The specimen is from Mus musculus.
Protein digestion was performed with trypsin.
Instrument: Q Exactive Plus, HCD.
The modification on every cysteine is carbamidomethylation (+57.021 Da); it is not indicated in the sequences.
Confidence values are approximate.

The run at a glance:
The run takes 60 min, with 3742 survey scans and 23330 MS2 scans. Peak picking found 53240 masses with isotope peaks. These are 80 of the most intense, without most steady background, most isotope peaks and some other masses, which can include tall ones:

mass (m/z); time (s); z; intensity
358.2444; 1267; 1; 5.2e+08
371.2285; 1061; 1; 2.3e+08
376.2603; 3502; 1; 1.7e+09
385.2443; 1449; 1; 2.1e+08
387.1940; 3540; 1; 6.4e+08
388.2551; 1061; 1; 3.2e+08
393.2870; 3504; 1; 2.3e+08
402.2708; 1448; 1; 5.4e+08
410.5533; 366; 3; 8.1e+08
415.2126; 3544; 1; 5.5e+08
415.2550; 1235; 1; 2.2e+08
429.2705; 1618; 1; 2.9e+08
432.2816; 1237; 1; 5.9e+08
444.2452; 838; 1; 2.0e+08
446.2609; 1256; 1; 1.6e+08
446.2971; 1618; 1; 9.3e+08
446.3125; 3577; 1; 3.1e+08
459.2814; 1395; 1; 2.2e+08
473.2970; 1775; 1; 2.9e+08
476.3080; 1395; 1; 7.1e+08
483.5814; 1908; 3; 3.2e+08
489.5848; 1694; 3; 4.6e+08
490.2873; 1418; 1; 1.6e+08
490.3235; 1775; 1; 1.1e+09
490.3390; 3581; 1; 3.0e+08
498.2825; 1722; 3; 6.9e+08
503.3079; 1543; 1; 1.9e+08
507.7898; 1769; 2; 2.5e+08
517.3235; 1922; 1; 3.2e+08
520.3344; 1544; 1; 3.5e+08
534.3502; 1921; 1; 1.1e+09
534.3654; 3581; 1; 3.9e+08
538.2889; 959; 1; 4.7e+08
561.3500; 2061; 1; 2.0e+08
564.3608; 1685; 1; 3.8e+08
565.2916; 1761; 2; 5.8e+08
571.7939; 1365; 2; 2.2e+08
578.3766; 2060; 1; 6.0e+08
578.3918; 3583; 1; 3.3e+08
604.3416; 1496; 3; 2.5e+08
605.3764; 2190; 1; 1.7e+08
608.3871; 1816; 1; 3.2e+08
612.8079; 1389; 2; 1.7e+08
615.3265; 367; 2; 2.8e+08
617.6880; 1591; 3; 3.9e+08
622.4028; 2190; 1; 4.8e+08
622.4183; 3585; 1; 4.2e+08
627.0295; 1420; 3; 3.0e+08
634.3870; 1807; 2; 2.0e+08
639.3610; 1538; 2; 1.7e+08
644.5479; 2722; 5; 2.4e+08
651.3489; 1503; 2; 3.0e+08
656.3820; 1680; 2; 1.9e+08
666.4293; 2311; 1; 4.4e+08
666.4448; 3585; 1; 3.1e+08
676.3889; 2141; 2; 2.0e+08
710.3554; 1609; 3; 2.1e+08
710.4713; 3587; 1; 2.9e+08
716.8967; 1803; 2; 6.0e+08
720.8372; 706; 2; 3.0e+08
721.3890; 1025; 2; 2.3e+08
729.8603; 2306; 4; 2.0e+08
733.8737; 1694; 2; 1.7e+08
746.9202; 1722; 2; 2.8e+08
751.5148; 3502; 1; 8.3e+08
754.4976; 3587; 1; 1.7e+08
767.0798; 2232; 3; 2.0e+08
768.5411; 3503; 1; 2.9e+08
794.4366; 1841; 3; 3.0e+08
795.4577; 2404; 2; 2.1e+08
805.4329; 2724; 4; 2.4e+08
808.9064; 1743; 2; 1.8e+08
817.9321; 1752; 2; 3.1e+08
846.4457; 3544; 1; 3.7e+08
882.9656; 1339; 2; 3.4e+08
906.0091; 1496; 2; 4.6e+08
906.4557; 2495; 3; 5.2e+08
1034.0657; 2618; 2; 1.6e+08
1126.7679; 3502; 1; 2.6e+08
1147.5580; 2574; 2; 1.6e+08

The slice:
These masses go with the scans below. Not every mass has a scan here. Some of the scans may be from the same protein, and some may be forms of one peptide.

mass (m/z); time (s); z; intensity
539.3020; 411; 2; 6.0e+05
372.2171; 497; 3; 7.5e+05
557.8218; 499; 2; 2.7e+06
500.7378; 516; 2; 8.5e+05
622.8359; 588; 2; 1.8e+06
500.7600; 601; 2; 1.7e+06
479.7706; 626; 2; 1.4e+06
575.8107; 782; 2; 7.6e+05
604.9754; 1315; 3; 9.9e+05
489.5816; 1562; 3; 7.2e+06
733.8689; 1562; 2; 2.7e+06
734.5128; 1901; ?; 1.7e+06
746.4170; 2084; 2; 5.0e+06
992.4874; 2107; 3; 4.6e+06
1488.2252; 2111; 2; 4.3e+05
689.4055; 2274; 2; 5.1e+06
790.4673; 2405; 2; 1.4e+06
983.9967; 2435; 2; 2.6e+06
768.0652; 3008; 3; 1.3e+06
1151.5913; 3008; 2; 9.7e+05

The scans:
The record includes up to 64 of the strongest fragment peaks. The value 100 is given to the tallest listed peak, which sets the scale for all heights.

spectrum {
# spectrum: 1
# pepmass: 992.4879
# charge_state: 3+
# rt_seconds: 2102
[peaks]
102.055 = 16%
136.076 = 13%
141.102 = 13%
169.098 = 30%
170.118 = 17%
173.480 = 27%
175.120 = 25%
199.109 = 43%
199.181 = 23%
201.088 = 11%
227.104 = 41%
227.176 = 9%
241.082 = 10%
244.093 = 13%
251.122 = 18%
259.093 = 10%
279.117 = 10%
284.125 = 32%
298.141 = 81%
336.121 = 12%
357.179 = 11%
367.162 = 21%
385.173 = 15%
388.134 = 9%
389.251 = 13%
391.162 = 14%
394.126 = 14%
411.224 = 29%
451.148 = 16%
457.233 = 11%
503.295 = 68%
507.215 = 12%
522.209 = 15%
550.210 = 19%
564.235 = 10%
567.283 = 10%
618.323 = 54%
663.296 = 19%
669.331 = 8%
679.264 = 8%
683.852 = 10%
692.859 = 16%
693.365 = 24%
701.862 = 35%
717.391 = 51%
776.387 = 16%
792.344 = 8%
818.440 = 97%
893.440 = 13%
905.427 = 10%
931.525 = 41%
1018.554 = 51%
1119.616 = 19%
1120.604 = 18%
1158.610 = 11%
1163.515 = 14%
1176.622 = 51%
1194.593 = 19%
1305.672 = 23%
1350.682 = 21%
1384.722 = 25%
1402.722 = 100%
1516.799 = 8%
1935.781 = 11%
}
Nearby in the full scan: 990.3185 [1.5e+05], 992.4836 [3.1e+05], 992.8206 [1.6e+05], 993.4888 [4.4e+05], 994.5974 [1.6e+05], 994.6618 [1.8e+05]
Peak identities:
m/z 175.120: y1 +R
m/z 389.251: y2 +K[hydroxyisobutyryl]
m/z 503.295: y3 +N
m/z 618.323: y4 +D
m/z 717.391: y5 +V
m/z 818.440: y6 +T
m/z 931.525: y7 +L
m/z 1018.554: y8 +S
m/z 1119.616: y9 +T
m/z 1176.622: y10 +G
m/z 1305.672: y11 +E
m/z 1402.722: y12 +P
m/z 701.862: y12^2
m/z 227.176: b2 +LI
m/z 457.233: b4 +DD
m/z 776.387: b7 +YGV
m/z 905.427: b8 +E
m/z 1163.515: b10 +EE
m/z 1158.610: y10-H2O
m/z 1384.722: y12-H2O
m/z 692.859: y12-H2O^2
m/z 199.181: a2
m/z 141.102: internal PA-CO
m/z 169.098: internal PA
m/z 199.109: internal EP-CO
m/z 201.088: internal AE
m/z 227.104: internal EP
m/z 241.082: internal EE-H2O
m/z 259.093: internal EE
m/z 284.125: internal PEG
m/z 298.141: internal EPA
m/z 336.121: internal DYG
m/z 385.173: internal PEGT
m/z 388.134: internal EEE
m/z 394.126: internal DDY
m/z 411.224: internal PAEL
m/z 451.148: internal DDYG
m/z 102.055: imm. E
m/z 136.076: imm. Y
m/z 693.365: y12-H2O^2 13C
Top hit: LIDDYGVEEEPAELPEGTSLTVDNK[hydroxyisobutyryl]R (90%)

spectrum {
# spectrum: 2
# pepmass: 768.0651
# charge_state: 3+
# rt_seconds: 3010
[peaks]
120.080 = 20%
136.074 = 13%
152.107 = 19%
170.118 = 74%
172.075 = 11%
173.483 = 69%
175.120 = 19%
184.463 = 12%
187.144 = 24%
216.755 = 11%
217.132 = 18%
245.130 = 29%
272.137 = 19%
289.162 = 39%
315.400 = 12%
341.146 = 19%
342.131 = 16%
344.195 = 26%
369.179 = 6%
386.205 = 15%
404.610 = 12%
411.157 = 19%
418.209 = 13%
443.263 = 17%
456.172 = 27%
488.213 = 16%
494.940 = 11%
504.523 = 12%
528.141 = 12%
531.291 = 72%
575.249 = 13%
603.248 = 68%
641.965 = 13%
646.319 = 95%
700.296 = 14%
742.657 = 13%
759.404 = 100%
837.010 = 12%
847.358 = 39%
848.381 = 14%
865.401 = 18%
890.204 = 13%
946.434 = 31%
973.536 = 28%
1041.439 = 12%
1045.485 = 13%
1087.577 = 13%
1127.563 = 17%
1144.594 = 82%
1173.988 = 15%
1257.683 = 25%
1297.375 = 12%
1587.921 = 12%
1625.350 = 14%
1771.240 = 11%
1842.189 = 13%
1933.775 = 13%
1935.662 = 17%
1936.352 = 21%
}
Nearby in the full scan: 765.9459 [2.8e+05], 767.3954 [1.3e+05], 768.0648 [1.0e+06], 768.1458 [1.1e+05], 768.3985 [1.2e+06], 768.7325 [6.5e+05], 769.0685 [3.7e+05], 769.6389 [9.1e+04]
Peak identities:
m/z 175.120: y1 +R
m/z 289.162: y2 +N
m/z 418.209: y3 +E
m/z 531.291: y4 +L
m/z 646.319: y5 +D
m/z 759.404: y6 +I
m/z 973.536: y7 +K[hydroxyisobutyryl]
m/z 1087.577: y8 +N
m/z 1144.594: y9 +G
m/z 1257.683: y10 +L
m/z 342.131: b3 +DPE
m/z 456.172: b4 +N
m/z 603.248: b5 +F
m/z 700.296: b6 +P
m/z 847.358: b7 +F
m/z 946.434: b8 +V
m/z 272.137: y2-NH3
m/z 1127.563: y9-NH3
m/z 575.249: a5
m/z 245.130: internal FP
m/z 341.146: internal PEN
m/z 344.195: internal PFV
m/z 386.205: internal GNK[hydroxyisobutyryl]
m/z 443.263: internal PFVV
m/z 488.213: internal PENF
m/z 120.080: imm. F
Top hit: DPENFPFVVLGNK[hydroxyisobutyryl]IDLENR (90%)

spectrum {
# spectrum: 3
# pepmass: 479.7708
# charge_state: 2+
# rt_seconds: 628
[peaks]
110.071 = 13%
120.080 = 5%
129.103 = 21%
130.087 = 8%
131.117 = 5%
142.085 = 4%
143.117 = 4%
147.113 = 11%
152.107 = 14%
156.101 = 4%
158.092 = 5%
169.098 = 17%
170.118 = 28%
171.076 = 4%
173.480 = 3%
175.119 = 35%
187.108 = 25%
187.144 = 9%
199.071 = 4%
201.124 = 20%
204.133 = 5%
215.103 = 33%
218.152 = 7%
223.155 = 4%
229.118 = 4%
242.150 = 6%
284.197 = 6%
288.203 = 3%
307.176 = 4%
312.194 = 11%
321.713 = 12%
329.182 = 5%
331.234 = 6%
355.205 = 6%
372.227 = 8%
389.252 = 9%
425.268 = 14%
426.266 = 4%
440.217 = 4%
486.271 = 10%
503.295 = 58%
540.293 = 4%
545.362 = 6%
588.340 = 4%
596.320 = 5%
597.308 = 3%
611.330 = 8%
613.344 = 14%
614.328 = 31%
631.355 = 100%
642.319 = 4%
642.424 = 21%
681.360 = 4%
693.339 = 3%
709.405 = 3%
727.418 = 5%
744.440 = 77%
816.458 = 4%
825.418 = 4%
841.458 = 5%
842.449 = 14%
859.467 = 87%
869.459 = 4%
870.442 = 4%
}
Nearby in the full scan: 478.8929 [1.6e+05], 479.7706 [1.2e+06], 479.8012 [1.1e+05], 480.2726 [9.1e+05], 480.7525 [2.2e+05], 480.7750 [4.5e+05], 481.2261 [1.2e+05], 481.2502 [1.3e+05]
Peak identities:
m/z 175.119: y1 +R
m/z 389.252: y2 +K[hydroxyisobutyryl]
m/z 503.295: y3 +N
m/z 631.355: y4 +Q
m/z 744.440: y5 +I
m/z 859.467: y6 +D
m/z 215.103: b2 +VD
m/z 158.092: y1-NH3
m/z 372.227: y2-NH3
m/z 486.271: y3-NH3
m/z 613.344: y4-H2O
m/z 614.328: y4-NH3
m/z 727.418: y5-NH3
m/z 841.458: y6-H2O
m/z 187.108: a2
m/z 201.124: internal DI-CO
m/z 229.118: internal DI
m/z 242.150: internal IQ
m/z 329.182: internal NK[hydroxyisobutyryl]
Top hit: VDIQNK[hydroxyisobutyryl]R (90%)

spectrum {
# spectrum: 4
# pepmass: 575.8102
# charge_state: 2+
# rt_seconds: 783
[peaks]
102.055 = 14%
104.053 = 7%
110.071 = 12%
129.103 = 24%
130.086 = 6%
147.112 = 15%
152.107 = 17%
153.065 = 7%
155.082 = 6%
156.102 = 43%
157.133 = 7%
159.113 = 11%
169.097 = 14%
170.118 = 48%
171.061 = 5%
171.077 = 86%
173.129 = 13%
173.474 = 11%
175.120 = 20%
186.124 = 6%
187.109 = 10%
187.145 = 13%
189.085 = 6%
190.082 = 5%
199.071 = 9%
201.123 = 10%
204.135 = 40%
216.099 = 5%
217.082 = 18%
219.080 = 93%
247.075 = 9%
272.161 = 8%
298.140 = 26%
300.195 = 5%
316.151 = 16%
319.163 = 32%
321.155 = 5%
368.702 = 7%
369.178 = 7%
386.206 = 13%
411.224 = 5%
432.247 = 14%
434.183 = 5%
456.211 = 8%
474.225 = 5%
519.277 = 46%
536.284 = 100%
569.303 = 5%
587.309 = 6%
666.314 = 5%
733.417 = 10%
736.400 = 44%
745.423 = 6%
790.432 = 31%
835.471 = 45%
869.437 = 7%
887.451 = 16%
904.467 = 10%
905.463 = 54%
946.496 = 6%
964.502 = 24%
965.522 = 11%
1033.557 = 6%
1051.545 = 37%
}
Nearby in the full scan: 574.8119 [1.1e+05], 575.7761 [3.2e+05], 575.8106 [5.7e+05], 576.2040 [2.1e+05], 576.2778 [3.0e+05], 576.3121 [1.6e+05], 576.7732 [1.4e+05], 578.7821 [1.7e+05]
Peak identities:
m/z 175.120: y1 +R
m/z 536.284: y4 +PTY
m/z 736.400: y5 +K[Lactyl]
m/z 368.702: y5^2
m/z 835.471: y6 +V
m/z 964.502: y7 +E
m/z 1051.545: y8 +S
m/z 187.109: b2 +VS
m/z 316.151: b3 +E
m/z 321.155: y2-NH3
m/z 946.496: y7-H2O
m/z 169.097: b2-H2O
m/z 298.140: b3-H2O
m/z 159.113: a2
m/z 102.055: imm. E
Top hit: VSEVK[Lactyl]PTYR (90%)

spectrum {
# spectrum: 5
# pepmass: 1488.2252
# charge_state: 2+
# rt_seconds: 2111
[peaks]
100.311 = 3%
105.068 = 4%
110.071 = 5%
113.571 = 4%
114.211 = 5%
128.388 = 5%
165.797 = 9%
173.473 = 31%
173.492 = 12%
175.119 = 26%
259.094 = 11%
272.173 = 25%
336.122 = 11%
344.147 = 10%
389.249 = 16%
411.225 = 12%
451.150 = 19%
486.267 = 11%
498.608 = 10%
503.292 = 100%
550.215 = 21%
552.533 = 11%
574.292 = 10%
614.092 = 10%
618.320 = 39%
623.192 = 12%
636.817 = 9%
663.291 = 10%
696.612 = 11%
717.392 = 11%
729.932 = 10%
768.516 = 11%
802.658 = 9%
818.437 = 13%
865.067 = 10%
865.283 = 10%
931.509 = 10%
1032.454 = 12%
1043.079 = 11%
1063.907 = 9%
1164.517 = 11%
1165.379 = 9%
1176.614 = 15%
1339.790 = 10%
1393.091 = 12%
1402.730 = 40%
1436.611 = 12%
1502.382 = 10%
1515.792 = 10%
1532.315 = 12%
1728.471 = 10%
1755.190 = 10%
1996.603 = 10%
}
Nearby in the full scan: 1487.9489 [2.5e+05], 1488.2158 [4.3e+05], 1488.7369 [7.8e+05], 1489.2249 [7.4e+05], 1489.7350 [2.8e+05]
Peak identities:
m/z 175.119: y1 +R
m/z 389.249: y2 +K[hydroxyisobutyryl]
m/z 503.292: y3 +N
m/z 618.320: y4 +D
m/z 717.392: y5 +V
m/z 818.437: y6 +T
m/z 931.509: y7 +L
m/z 1176.614: y10 +GTS
m/z 1402.730: y12 +PE
m/z 1515.792: y13 +L
m/z 486.267: y3-NH3
m/z 344.147: internal IDD
m/z 411.225: internal PAEL
Top hit: LIDDYGVEEEPAELPEGTSLTVDNK[hydroxyisobutyryl]R (40%)

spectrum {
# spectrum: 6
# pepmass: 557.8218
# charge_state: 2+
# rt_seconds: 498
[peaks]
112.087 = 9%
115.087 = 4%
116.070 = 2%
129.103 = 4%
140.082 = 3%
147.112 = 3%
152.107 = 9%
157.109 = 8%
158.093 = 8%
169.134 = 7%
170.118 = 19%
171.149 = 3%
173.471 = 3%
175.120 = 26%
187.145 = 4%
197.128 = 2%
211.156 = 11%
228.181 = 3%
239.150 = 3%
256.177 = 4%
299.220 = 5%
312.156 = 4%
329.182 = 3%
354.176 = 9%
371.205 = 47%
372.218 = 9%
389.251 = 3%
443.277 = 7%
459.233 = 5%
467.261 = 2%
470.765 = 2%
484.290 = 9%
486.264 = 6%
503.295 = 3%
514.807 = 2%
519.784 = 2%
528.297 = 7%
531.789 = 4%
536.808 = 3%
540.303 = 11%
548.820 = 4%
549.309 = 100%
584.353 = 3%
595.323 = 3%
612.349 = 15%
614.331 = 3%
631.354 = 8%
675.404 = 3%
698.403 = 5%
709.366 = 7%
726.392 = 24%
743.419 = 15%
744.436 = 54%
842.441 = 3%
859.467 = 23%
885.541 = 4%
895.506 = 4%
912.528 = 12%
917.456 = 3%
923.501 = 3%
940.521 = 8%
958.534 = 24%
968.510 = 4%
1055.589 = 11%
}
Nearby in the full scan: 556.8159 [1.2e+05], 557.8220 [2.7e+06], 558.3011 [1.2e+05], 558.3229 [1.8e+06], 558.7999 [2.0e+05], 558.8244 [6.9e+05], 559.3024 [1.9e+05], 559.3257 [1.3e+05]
Compared with scan 3, the neutral mass is about 156.10 Da heavier. The peaks in common include that scan's y1, y2, y3, y4, y5 and y6. Moved by the same mass: scan 3's b2 to 371.205 (b3 here).
Peak identities:
m/z 175.120: y1 +R
m/z 389.251: y2 +K[hydroxyisobutyryl]
m/z 503.295: y3 +N
m/z 631.354: y4 +Q
m/z 744.436: y5 +I
m/z 859.467: y6 +D
m/z 958.534: y7 +V
m/z 256.177: b2 +RV
m/z 371.205: b3 +D
m/z 484.290: b4 +I
m/z 612.349: b5 +Q
m/z 726.392: b6 +N
m/z 940.521: b7 +K[hydroxyisobutyryl]
m/z 470.765: b7^2
m/z 157.109: y1-H2O
m/z 158.093: y1-NH3
m/z 486.264: y3-NH3
m/z 614.331: y4-NH3
m/z 842.441: y6-NH3
m/z 239.150: b2-NH3
m/z 354.176: b3-NH3
m/z 467.261: b4-NH3
m/z 595.323: b5-NH3
m/z 709.366: b6-NH3
m/z 923.501: b7-NH3
m/z 228.181: a2
m/z 584.353: a5
m/z 912.528: a7
m/z 548.820: precursor-H2O^2
m/z 549.309: precursor-NH3^2
m/z 329.182: internal NK[hydroxyisobutyryl]
m/z 112.087: imm. R-NH3
Top hit: RVDIQNK[hydroxyisobutyryl]R (90%)

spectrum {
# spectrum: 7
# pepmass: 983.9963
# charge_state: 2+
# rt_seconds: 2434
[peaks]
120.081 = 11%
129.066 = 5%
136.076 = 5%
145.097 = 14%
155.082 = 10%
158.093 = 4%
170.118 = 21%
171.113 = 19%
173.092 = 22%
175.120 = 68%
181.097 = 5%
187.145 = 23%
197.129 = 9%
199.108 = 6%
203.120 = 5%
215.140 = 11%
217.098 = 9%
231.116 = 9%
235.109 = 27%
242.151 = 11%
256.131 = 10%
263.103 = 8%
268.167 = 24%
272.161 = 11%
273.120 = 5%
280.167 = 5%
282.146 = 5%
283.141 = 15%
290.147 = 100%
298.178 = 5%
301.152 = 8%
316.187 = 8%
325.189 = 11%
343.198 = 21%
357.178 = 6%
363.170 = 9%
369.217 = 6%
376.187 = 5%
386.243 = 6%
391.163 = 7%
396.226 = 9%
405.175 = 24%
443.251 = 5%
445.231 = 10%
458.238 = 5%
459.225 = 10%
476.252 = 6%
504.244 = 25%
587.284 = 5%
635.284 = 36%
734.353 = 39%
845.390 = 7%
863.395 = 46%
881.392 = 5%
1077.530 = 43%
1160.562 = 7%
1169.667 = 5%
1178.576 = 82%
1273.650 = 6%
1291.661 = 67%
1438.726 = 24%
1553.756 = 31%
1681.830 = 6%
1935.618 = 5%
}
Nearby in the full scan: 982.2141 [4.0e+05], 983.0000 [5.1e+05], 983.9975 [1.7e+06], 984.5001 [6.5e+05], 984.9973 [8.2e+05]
Peak identities:
m/z 175.120: y1 +R
m/z 290.147: y2 +D
m/z 405.175: y3 +D
m/z 504.244: y4 +V
m/z 635.284: y5 +M
m/z 734.353: y6 +V
m/z 863.395: y7 +E
m/z 1077.530: y8 +K[hydroxyisobutyryl]
m/z 1178.576: y9 +T
m/z 1291.661: y10 +L
m/z 1438.726: y11 +F
m/z 1553.756: y12 +D
m/z 1681.830: y14 +GA
m/z 173.092: b2 +AT
m/z 343.198: b4 +IG
m/z 158.093: y1-NH3
m/z 273.120: y2-NH3
m/z 845.390: y7-H2O
m/z 1160.562: y9-H2O
m/z 1273.650: y10-H2O
m/z 155.082: b2-H2O
m/z 268.167: b3-H2O
m/z 325.189: b4-H2O
m/z 396.226: b5-H2O
m/z 145.097: a2
m/z 129.066: internal GA
m/z 171.113: internal IG
m/z 187.145: internal TI-CO
m/z 197.129: internal TI-H2O
m/z 203.120: internal VM-CO
m/z 215.140: internal TI
m/z 231.116: internal VM
m/z 235.109: internal DF-CO
m/z 242.151: internal IGA
m/z 263.103: internal DF
m/z 272.161: internal TIG
m/z 298.178: internal TK[hydroxyisobutyryl]-H2O
m/z 316.187: internal TK[hydroxyisobutyryl]
m/z 357.178: internal IGAD
m/z 376.187: internal DFL
m/z 391.163: internal GADF
m/z 443.251: internal K[hydroxyisobutyryl]EV
m/z 445.231: internal TK[hydroxyisobutyryl]E
m/z 120.081: imm. F
Top hit: ATIGADFLTK[hydroxyisobutyryl]EVMVDDR (90%)

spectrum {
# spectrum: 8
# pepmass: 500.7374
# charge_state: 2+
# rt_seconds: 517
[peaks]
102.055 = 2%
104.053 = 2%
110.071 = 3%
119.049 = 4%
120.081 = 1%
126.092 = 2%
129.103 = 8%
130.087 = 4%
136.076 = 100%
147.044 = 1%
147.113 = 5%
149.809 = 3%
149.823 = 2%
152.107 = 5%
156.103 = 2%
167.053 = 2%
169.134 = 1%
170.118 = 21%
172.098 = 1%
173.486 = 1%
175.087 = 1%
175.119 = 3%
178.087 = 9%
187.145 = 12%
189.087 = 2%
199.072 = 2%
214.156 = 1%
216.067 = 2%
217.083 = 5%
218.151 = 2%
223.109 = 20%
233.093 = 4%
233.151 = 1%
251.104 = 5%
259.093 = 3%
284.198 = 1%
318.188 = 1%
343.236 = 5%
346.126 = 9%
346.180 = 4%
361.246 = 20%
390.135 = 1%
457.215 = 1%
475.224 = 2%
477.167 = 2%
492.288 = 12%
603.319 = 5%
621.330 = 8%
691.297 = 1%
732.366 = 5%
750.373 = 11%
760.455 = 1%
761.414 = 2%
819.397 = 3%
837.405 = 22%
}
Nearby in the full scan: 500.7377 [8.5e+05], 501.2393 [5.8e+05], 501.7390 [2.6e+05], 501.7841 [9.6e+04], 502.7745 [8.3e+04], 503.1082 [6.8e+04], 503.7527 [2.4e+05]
Peak identities:
m/z 147.113: y1 +K
m/z 361.246: y2 +K[hydroxyisobutyryl]
m/z 492.288: y3 +M
m/z 621.330: y4 +E
m/z 750.373: y5 +E
m/z 837.405: y6 +S
m/z 251.104: b2 +YS
m/z 129.103: y1-H2O
m/z 130.087: y1-NH3
m/z 343.236: y2-H2O
m/z 603.319: y4-H2O
m/z 732.366: y5-H2O
m/z 819.397: y6-H2O
m/z 233.093: b2-H2O
m/z 223.109: a2
m/z 189.087: internal SE-CO
m/z 199.072: internal SE-H2O
m/z 217.083: internal SE
m/z 259.093: internal EE
m/z 318.188: internal MK[hydroxyisobutyryl]-CO
m/z 346.126: internal SEE
m/z 346.180: internal MK[hydroxyisobutyryl]
m/z 390.135: internal EEM
m/z 457.215: internal EMK[hydroxyisobutyryl]-H2O
m/z 475.224: internal EMK[hydroxyisobutyryl]
m/z 477.167: internal SEEM
m/z 102.055: imm. E
m/z 104.053: imm. M
m/z 136.076: imm. Y
Top hit: YSEEMK[hydroxyisobutyryl]K (90%)

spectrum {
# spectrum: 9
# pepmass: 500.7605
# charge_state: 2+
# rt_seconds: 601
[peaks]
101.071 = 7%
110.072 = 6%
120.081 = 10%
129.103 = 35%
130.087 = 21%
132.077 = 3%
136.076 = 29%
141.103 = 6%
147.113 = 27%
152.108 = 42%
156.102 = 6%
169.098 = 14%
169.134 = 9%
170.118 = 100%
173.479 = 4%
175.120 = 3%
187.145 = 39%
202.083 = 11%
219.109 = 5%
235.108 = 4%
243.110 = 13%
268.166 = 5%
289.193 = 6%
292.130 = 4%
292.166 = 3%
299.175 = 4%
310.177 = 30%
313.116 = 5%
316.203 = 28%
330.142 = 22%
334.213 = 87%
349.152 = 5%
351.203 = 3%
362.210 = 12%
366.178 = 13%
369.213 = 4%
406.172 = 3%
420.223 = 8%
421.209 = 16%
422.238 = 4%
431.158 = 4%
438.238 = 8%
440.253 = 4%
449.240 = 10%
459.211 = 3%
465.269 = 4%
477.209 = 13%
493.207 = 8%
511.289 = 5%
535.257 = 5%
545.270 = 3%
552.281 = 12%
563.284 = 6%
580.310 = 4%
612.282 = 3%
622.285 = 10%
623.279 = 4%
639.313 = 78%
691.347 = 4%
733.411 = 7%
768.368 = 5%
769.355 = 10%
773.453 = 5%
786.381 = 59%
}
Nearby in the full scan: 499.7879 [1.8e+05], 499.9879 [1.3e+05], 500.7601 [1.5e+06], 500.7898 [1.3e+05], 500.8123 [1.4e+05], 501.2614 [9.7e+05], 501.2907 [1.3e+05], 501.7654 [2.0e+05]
Peak identities:
m/z 147.113: y1 +K
m/z 310.177: y2 +Y
m/z 438.238: y3 +Q
m/z 552.281: y4 +N
m/z 639.313: y5 +S
m/z 786.381: y6 +F
m/z 362.210: b2 +K[hydroxyisobutyryl]F
m/z 449.240: b3 +S
m/z 563.284: b4 +N
m/z 691.347: b5 +Q
m/z 129.103: y1-H2O
m/z 130.087: y1-NH3
m/z 292.166: y2-H2O
m/z 420.223: y3-H2O
m/z 421.209: y3-NH3
m/z 535.257: y4-NH3
m/z 622.285: y5-NH3
m/z 768.368: y6-H2O
m/z 769.355: y6-NH3
m/z 545.270: b4-H2O
m/z 187.145: a1
m/z 334.213: a2
m/z 202.083: internal SN
m/z 235.108: internal FS
m/z 243.110: internal NQ
m/z 292.130: internal QY
m/z 330.142: internal SNQ
m/z 349.152: internal FSN
m/z 406.172: internal NQY
m/z 477.209: internal FSNQ
m/z 493.207: internal SNQY
m/z 101.071: imm. Q
m/z 120.081: imm. F
m/z 136.076: imm. Y
Top hit: K[hydroxyisobutyryl]FSNQYK (90%)

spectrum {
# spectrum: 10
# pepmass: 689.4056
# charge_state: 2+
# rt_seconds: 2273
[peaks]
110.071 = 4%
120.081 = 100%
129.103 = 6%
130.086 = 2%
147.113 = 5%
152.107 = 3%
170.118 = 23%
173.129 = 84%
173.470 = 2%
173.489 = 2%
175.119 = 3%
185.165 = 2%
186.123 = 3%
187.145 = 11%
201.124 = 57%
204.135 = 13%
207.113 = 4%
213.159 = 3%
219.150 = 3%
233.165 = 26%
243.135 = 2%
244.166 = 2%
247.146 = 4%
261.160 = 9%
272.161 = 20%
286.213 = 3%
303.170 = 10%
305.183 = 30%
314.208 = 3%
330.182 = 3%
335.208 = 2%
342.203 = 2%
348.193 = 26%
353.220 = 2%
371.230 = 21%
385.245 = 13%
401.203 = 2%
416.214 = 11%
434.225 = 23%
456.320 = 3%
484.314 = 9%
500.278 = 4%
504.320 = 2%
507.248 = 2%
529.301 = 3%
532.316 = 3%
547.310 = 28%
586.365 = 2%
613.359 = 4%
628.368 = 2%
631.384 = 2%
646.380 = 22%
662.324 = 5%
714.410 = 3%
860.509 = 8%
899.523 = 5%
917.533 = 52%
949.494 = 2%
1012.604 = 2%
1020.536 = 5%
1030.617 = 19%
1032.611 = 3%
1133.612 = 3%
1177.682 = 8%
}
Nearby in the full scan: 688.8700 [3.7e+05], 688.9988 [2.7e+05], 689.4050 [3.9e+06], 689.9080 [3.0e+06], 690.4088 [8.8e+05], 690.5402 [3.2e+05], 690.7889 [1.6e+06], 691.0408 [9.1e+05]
Peak identities:
m/z 147.113: y1 +K
m/z 204.135: y2 +G
m/z 305.183: y3 +T
m/z 434.225: y4 +E
m/z 547.310: y5 +I
m/z 646.380: y6 +V
m/z 860.509: y7 +K[hydroxyisobutyryl]
m/z 917.533: y8 +G
m/z 1030.617: y9 +L
m/z 1177.682: y10 +F
m/z 201.124: b2 +SL
m/z 348.193: b3 +F
m/z 129.103: y1-H2O
m/z 130.086: y1-NH3
m/z 186.123: y2-H2O
m/z 416.214: y4-H2O
m/z 529.301: y5-H2O
m/z 628.368: y6-H2O
m/z 899.523: y8-H2O
m/z 1012.604: y9-H2O
m/z 330.182: b3-H2O
m/z 173.129: a2
m/z 185.165: internal VI-CO
m/z 213.159: internal VI
m/z 233.165: internal LF-CO
m/z 243.135: internal IE
m/z 244.166: internal GK[hydroxyisobutyryl]-CO
m/z 261.160: internal LF
m/z 272.161: internal GK[hydroxyisobutyryl]
m/z 286.213: internal K[hydroxyisobutyryl]V-CO
m/z 314.208: internal K[hydroxyisobutyryl]V
m/z 342.203: internal VIE
m/z 371.230: internal GK[hydroxyisobutyryl]V
m/z 385.245: internal LGK[hydroxyisobutyryl]
m/z 401.203: internal IETG
m/z 484.314: internal LGK[hydroxyisobutyryl]V
m/z 532.316: internal FLGK[hydroxyisobutyryl]
m/z 120.081: imm. F
Top hit: SLFLGK[hydroxyisobutyryl]VIETGK (90%)

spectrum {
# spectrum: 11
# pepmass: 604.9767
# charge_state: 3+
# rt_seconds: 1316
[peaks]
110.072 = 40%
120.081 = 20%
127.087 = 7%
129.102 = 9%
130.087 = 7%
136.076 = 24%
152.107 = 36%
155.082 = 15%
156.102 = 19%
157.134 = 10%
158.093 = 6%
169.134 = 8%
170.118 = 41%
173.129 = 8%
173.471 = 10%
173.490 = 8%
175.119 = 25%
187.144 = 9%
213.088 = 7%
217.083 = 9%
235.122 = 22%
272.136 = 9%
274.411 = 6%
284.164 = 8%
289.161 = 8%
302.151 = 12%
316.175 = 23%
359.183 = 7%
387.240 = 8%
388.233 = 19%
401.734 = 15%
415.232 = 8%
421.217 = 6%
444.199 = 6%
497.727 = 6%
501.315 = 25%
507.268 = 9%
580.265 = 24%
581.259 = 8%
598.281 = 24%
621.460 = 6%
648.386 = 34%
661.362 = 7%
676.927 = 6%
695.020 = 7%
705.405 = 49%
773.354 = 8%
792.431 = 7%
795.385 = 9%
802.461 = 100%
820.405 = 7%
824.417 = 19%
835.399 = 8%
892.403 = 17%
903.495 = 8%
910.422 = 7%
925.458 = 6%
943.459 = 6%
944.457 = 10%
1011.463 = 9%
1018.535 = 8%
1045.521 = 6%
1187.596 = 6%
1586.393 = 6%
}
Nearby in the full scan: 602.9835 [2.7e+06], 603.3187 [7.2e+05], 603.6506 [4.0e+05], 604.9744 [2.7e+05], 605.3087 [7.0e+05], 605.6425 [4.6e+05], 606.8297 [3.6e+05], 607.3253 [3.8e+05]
Peak identities:
m/z 175.119: y1 +R
m/z 289.161: y2 +N
m/z 388.233: y3 +V
m/z 501.315: y4 +I
m/z 648.386: y5 +F
m/z 705.405: y6 +G
m/z 802.461: y7 +P
m/z 401.734: y7^2
m/z 903.495: y8 +T
m/z 1018.535: y9 +D
m/z 235.122: b2 +HP
m/z 421.217: b4 +VS
m/z 581.259: b5 +C
m/z 795.385: b6 +K[hydroxyisobutyryl]
m/z 910.422: b7 +D
m/z 1011.463: b8 +T
m/z 158.093: y1-NH3
m/z 272.136: y2-NH3
m/z 316.175: b3-H2O
m/z 892.403: b7-H2O
m/z 497.727: b8-NH3^2
m/z 127.087: internal PG-CO
m/z 155.082: internal PG
m/z 217.083: internal DT
m/z 302.151: internal PGF
m/z 773.354: internal PVSCK[hydroxyisobutyryl]D
m/z 110.072: imm. H
m/z 120.081: imm. F
Top hit: HPVSCK[hydroxyisobutyryl]DTPGFIVNR (90%)

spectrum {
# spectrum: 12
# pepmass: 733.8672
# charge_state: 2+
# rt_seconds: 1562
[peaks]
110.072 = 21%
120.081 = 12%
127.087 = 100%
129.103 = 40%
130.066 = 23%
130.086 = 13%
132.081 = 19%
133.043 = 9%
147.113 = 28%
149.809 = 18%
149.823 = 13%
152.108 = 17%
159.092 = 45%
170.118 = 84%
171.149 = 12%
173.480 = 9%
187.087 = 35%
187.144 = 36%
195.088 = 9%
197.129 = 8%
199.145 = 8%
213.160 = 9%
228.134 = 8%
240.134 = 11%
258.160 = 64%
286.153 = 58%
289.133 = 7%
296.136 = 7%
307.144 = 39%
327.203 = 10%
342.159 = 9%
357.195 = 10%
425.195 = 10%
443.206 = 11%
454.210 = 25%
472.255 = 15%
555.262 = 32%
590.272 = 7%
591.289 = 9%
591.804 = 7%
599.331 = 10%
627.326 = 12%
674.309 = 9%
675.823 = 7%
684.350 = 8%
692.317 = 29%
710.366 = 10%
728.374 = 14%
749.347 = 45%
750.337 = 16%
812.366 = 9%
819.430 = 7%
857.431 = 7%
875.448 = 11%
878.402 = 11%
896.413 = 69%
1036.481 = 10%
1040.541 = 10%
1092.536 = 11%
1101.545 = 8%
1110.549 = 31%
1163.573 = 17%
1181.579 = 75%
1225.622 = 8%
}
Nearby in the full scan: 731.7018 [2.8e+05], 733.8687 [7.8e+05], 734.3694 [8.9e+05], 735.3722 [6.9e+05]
Peak identities:
m/z 147.113: y1 +K
m/z 307.144: y2 +C
m/z 454.210: y3 +F
m/z 555.262: y4 +T
m/z 692.317: y5 +H
m/z 749.347: y6 +G
m/z 896.413: y7 +F
m/z 1110.549: y8 +K[hydroxyisobutyryl]
m/z 1181.579: y9 +A
m/z 591.289: y9^2
m/z 286.153: b2 +VW
m/z 357.195: b3 +A
m/z 129.103: y1-H2O
m/z 130.086: y1-NH3
m/z 289.133: y2-H2O
m/z 674.309: y5-H2O
m/z 878.402: y7-H2O
m/z 1092.536: y8-H2O
m/z 1163.573: y9-H2O
m/z 675.823: y10-NH3^2
m/z 258.160: a2
m/z 195.088: internal GH
m/z 296.136: internal GHT
m/z 342.159: internal FGH
m/z 443.206: internal FGHT
m/z 472.255: internal WAK[hydroxyisobutyryl]
m/z 110.072: imm. H
m/z 120.081: imm. F
m/z 133.043: imm. C(cam)
m/z 159.092: imm. W
Top hit: VWAK[hydroxyisobutyryl]FGHTFCK (90%)

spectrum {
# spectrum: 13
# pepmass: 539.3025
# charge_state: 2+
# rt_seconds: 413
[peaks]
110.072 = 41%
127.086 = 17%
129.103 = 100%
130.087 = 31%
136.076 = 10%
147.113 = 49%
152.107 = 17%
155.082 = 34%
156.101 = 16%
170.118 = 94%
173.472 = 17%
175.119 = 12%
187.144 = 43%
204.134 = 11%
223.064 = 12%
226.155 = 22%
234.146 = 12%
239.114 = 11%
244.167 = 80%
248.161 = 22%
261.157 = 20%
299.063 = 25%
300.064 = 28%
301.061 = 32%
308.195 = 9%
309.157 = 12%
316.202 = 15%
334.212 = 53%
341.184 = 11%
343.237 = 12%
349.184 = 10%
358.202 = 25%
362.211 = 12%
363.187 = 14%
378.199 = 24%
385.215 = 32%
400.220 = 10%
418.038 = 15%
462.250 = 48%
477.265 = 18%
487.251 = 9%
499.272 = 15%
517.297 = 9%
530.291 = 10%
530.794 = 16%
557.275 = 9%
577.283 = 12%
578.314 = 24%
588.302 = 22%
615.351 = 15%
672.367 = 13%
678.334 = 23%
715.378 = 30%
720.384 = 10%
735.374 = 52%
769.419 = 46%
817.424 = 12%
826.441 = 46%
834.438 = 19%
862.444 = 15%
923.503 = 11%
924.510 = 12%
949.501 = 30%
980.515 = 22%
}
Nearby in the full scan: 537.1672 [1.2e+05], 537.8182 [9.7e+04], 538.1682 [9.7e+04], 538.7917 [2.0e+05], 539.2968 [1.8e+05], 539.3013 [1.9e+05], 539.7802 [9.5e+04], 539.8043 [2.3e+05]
Peak identities:
m/z 147.113: y1 +K
m/z 244.167: y2 +P
m/z 358.202: y3 +N
m/z 487.251: y4 +E
m/z 588.302: y5 +T
m/z 735.374: y6 +F
m/z 949.501: y7 +K[hydroxyisobutyryl]
m/z 343.237: b2 +KK[hydroxyisobutyryl]
m/z 720.384: b5 +FTE
m/z 834.438: b6 +N
m/z 129.103: y1-H2O
m/z 130.087: y1-NH3
m/z 226.155: y2-H2O
m/z 341.184: y3-NH3
m/z 817.424: b6-NH3
m/z 530.291: precursor-H2O^2
m/z 530.794: precursor-NH3^2
Top hit: KK[hydroxyisobutyryl]FTENPK (85%) or K[hydroxyisobutyryl]KFTENPK (5%)

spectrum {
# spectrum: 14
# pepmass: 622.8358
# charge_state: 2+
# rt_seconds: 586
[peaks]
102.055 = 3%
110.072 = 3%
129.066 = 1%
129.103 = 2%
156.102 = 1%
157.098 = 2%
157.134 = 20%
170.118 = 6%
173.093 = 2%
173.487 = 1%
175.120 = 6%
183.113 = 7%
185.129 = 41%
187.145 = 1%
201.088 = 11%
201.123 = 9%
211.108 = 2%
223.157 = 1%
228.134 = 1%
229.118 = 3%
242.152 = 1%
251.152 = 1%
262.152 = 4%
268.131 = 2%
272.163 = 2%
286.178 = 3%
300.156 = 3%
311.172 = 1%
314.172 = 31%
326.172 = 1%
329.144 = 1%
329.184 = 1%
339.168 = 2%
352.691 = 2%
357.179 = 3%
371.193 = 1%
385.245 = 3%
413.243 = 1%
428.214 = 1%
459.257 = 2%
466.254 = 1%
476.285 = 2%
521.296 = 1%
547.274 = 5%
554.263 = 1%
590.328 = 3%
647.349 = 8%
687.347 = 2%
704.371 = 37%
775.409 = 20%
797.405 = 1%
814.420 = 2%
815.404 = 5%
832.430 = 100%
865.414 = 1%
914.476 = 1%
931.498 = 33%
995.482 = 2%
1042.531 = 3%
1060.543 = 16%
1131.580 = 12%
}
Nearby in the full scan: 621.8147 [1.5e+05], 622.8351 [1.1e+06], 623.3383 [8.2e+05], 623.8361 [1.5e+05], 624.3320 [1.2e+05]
Peak identities:
m/z 175.120: y1 +R
m/z 262.152: y2 +S
m/z 476.285: y3 +K[hydroxyisobutyryl]
m/z 590.328: y4 +N
m/z 647.349: y5 +G
m/z 704.371: y6 +G
m/z 352.691: y6^2
m/z 775.409: y7 +A
m/z 832.430: y8 +G
m/z 931.498: y9 +V
m/z 466.254: y9^2
m/z 1060.543: y10 +E
m/z 1131.580: y11 +A
m/z 185.129: b2 +IA
m/z 314.172: b3 +E
m/z 413.243: b4 +V
m/z 459.257: y3-NH3
m/z 687.347: y6-NH3
m/z 814.420: y8-H2O
m/z 815.404: y8-NH3
m/z 914.476: y9-NH3
m/z 1042.531: y10-H2O
m/z 157.134: a2
m/z 286.178: a3
m/z 385.245: a4
m/z 129.066: internal GA
m/z 129.103: internal VG-CO
m/z 157.098: internal VG
m/z 173.093: internal AE-CO
m/z 201.088: internal AE
m/z 201.123: internal EV-CO
m/z 211.108: internal EV-H2O
m/z 228.134: internal VGA
m/z 229.118: internal EV
m/z 300.156: internal AEV
m/z 329.184: internal NK[hydroxyisobutyryl]
m/z 357.179: internal AEVG
m/z 102.055: imm. E
Top hit: IAEVGAGGNK[hydroxyisobutyryl]SR (90%)

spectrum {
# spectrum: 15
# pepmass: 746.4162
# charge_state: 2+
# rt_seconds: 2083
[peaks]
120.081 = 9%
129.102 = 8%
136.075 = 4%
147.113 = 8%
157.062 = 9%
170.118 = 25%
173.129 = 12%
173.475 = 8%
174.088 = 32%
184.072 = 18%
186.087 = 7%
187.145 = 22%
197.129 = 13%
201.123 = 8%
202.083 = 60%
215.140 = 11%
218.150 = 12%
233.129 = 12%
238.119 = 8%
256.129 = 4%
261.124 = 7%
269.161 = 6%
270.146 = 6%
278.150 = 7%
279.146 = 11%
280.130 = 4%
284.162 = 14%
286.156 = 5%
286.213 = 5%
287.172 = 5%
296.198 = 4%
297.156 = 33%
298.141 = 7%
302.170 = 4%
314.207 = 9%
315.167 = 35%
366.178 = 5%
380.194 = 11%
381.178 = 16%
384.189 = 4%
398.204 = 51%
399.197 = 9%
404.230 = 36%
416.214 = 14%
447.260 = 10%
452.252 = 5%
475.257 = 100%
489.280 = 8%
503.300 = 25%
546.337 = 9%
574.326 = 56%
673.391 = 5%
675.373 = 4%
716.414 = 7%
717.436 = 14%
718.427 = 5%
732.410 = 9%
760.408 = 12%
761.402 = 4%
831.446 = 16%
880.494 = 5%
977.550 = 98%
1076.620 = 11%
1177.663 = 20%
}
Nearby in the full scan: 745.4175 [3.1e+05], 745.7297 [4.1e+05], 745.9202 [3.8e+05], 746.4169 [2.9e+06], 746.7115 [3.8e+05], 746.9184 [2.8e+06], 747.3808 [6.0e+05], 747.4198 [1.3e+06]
Peak identities:
m/z 147.113: y1 +K
m/z 218.150: y2 +A
m/z 404.230: y3 +W
m/z 503.300: y4 +V
m/z 717.436: y5 +K[hydroxyisobutyryl]
m/z 880.494: y6 +Y
m/z 977.550: y7 +P
m/z 489.280: y7^2
m/z 1076.620: y8 +V
m/z 1177.663: y9 +T
m/z 202.083: b2 +NS
m/z 315.167: b3 +I
m/z 416.214: b4 +T
m/z 129.102: y1-H2O
m/z 201.123: y2-NH3
m/z 184.072: b2-H2O
m/z 297.156: b3-H2O
m/z 298.141: b3-NH3
m/z 398.204: b4-H2O
m/z 174.088: a2
m/z 287.172: a3
m/z 187.145: internal IT-CO
m/z 197.129: internal VP
m/z 215.140: internal IT
m/z 233.129: internal PY-CO
m/z 261.124: internal PY
m/z 284.162: internal SIT-H2O
m/z 286.156: internal VW
m/z 286.213: internal K[hydroxyisobutyryl]V-CO
m/z 302.170: internal SIT
m/z 314.207: internal K[hydroxyisobutyryl]V
m/z 475.257: internal PYK[hydroxyisobutyryl]
m/z 574.326: internal VPYK[hydroxyisobutyryl]
m/z 760.408: internal PYK[hydroxyisobutyryl]VW
m/z 831.446: internal PYK[hydroxyisobutyryl]VWA
m/z 136.075: imm. Y
Top hit: NSITVPYK[hydroxyisobutyryl]VWAK (90%)

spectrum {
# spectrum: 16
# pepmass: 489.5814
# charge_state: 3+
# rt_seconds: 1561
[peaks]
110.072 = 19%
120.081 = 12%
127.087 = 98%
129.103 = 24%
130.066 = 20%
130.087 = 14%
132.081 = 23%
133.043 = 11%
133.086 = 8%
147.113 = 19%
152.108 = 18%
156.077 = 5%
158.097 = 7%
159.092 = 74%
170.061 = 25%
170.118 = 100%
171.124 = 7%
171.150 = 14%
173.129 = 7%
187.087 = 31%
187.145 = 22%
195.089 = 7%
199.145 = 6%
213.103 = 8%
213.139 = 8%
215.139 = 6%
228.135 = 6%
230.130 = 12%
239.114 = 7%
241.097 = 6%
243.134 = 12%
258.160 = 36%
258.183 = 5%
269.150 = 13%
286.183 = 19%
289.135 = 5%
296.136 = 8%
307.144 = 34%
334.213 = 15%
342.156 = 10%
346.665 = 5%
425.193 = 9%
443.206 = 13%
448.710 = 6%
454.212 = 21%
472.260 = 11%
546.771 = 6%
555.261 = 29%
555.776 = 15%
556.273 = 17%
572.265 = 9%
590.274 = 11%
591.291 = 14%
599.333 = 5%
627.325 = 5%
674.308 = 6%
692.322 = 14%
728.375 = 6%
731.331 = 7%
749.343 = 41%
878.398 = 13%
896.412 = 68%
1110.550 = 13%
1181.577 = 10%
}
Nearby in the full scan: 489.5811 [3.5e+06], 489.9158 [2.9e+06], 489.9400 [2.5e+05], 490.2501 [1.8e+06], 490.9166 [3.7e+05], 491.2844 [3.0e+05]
The same neutral mass as scan 12, in a different charge state and at about the same time. Shared peaks include that scan's y3, y4, y5, y6, y7, y8, y9 and y9^2.
Peak identities:
m/z 147.113: y1 +K
m/z 307.144: y2 +C
m/z 454.212: y3 +F
m/z 555.261: y4 +T
m/z 692.322: y5 +H
m/z 346.665: y5^2
m/z 749.343: y6 +G
m/z 896.412: y7 +F
m/z 448.710: y7^2
m/z 1110.550: y8 +K[hydroxyisobutyryl]
m/z 555.776: y8^2
m/z 1181.577: y9 +A
m/z 591.291: y9^2
m/z 129.103: y1-H2O
m/z 130.087: y1-NH3
m/z 289.135: y2-H2O
m/z 674.308: y5-H2O
m/z 731.331: y6-H2O
m/z 878.398: y7-H2O
m/z 546.771: y8-H2O^2
m/z 258.160: a2
m/z 195.089: internal GH
m/z 239.114: internal HT
m/z 296.136: internal GHT
m/z 342.156: internal FGH
m/z 443.206: internal FGHT
m/z 472.260: internal WAK[hydroxyisobutyryl]
m/z 110.072: imm. H
m/z 120.081: imm. F
m/z 133.043: imm. C(cam)
m/z 159.092: imm. W
m/z 556.273: y8^2 13C
Top hit: VWAK[hydroxyisobutyryl]FGHTFCK (90%)

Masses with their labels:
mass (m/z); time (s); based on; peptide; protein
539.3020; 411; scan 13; KK[hydroxyisobutyryl]FTENPK (site uncertain); Hadh
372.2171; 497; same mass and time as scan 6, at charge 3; RVDIQNK[hydroxyisobutyryl]R; Pura
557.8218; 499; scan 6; RVDIQNK[hydroxyisobutyryl]R; Pura
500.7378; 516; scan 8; YSEEMK[hydroxyisobutyryl]K; Pura
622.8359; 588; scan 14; IAEVGAGGNK[hydroxyisobutyryl]SR; Pura
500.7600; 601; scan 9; K[hydroxyisobutyryl]FSNQYK; Rab7a
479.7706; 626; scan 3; VDIQNK[hydroxyisobutyryl]R; Pura
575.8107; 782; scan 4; VSEVK[Lactyl]PTYR; Pura
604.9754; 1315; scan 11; HPVSCK[hydroxyisobutyryl]DTPGFIVNR; Hadh
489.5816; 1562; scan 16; VWAK[hydroxyisobutyryl]FGHTFCK; Pura
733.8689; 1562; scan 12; VWAK[hydroxyisobutyryl]FGHTFCK; Pura
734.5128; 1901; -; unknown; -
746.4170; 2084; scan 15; NSITVPYK[hydroxyisobutyryl]VWAK; Pura
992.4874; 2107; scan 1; LIDDYGVEEEPAELPEGTSLTVDNK[hydroxyisobutyryl]R; Pura
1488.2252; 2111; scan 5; LIDDYGVEEEPAELPEGTSLTVDNK[hydroxyisobutyryl]R (only a guess); Pura, if the peptide is right
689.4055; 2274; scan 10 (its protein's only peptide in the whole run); SLFLGK[hydroxyisobutyryl]VIETGK; Cntnap2 (rests on one peptide)
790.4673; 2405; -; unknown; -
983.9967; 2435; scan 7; ATIGADFLTK[hydroxyisobutyryl]EVMVDDR; Rab7a
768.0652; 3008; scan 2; DPENFPFVVLGNK[hydroxyisobutyryl]IDLENR; Rab7a
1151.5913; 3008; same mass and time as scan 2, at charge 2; DPENFPFVVLGNK[hydroxyisobutyryl]IDLENR; Rab7a

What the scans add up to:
- Scans 1, 3, 4, 6, 8, 12, 14, 15 and 16: 8 peptides of Transcriptional activator protein Pur-alpha (Pura, P42669). These scans cover residues 64-71, 87-98, 204-229 and 245-279 of its 321 residues. Scan 5 may belong here too.
- Scans 2, 7 and 9: 3 peptides of Ras-related protein Rab-7a (Rab7a, P51150). These scans cover residues 32-55 and 114-132 of its 207 residues.
- Scans 11 and 13: 2 peptides of Hydroxyacyl-coenzyme A dehydrogenase, mitochondrial (Hadh, Q61425). These scans cover residues 80-87 and 207-221 of its 314 residues.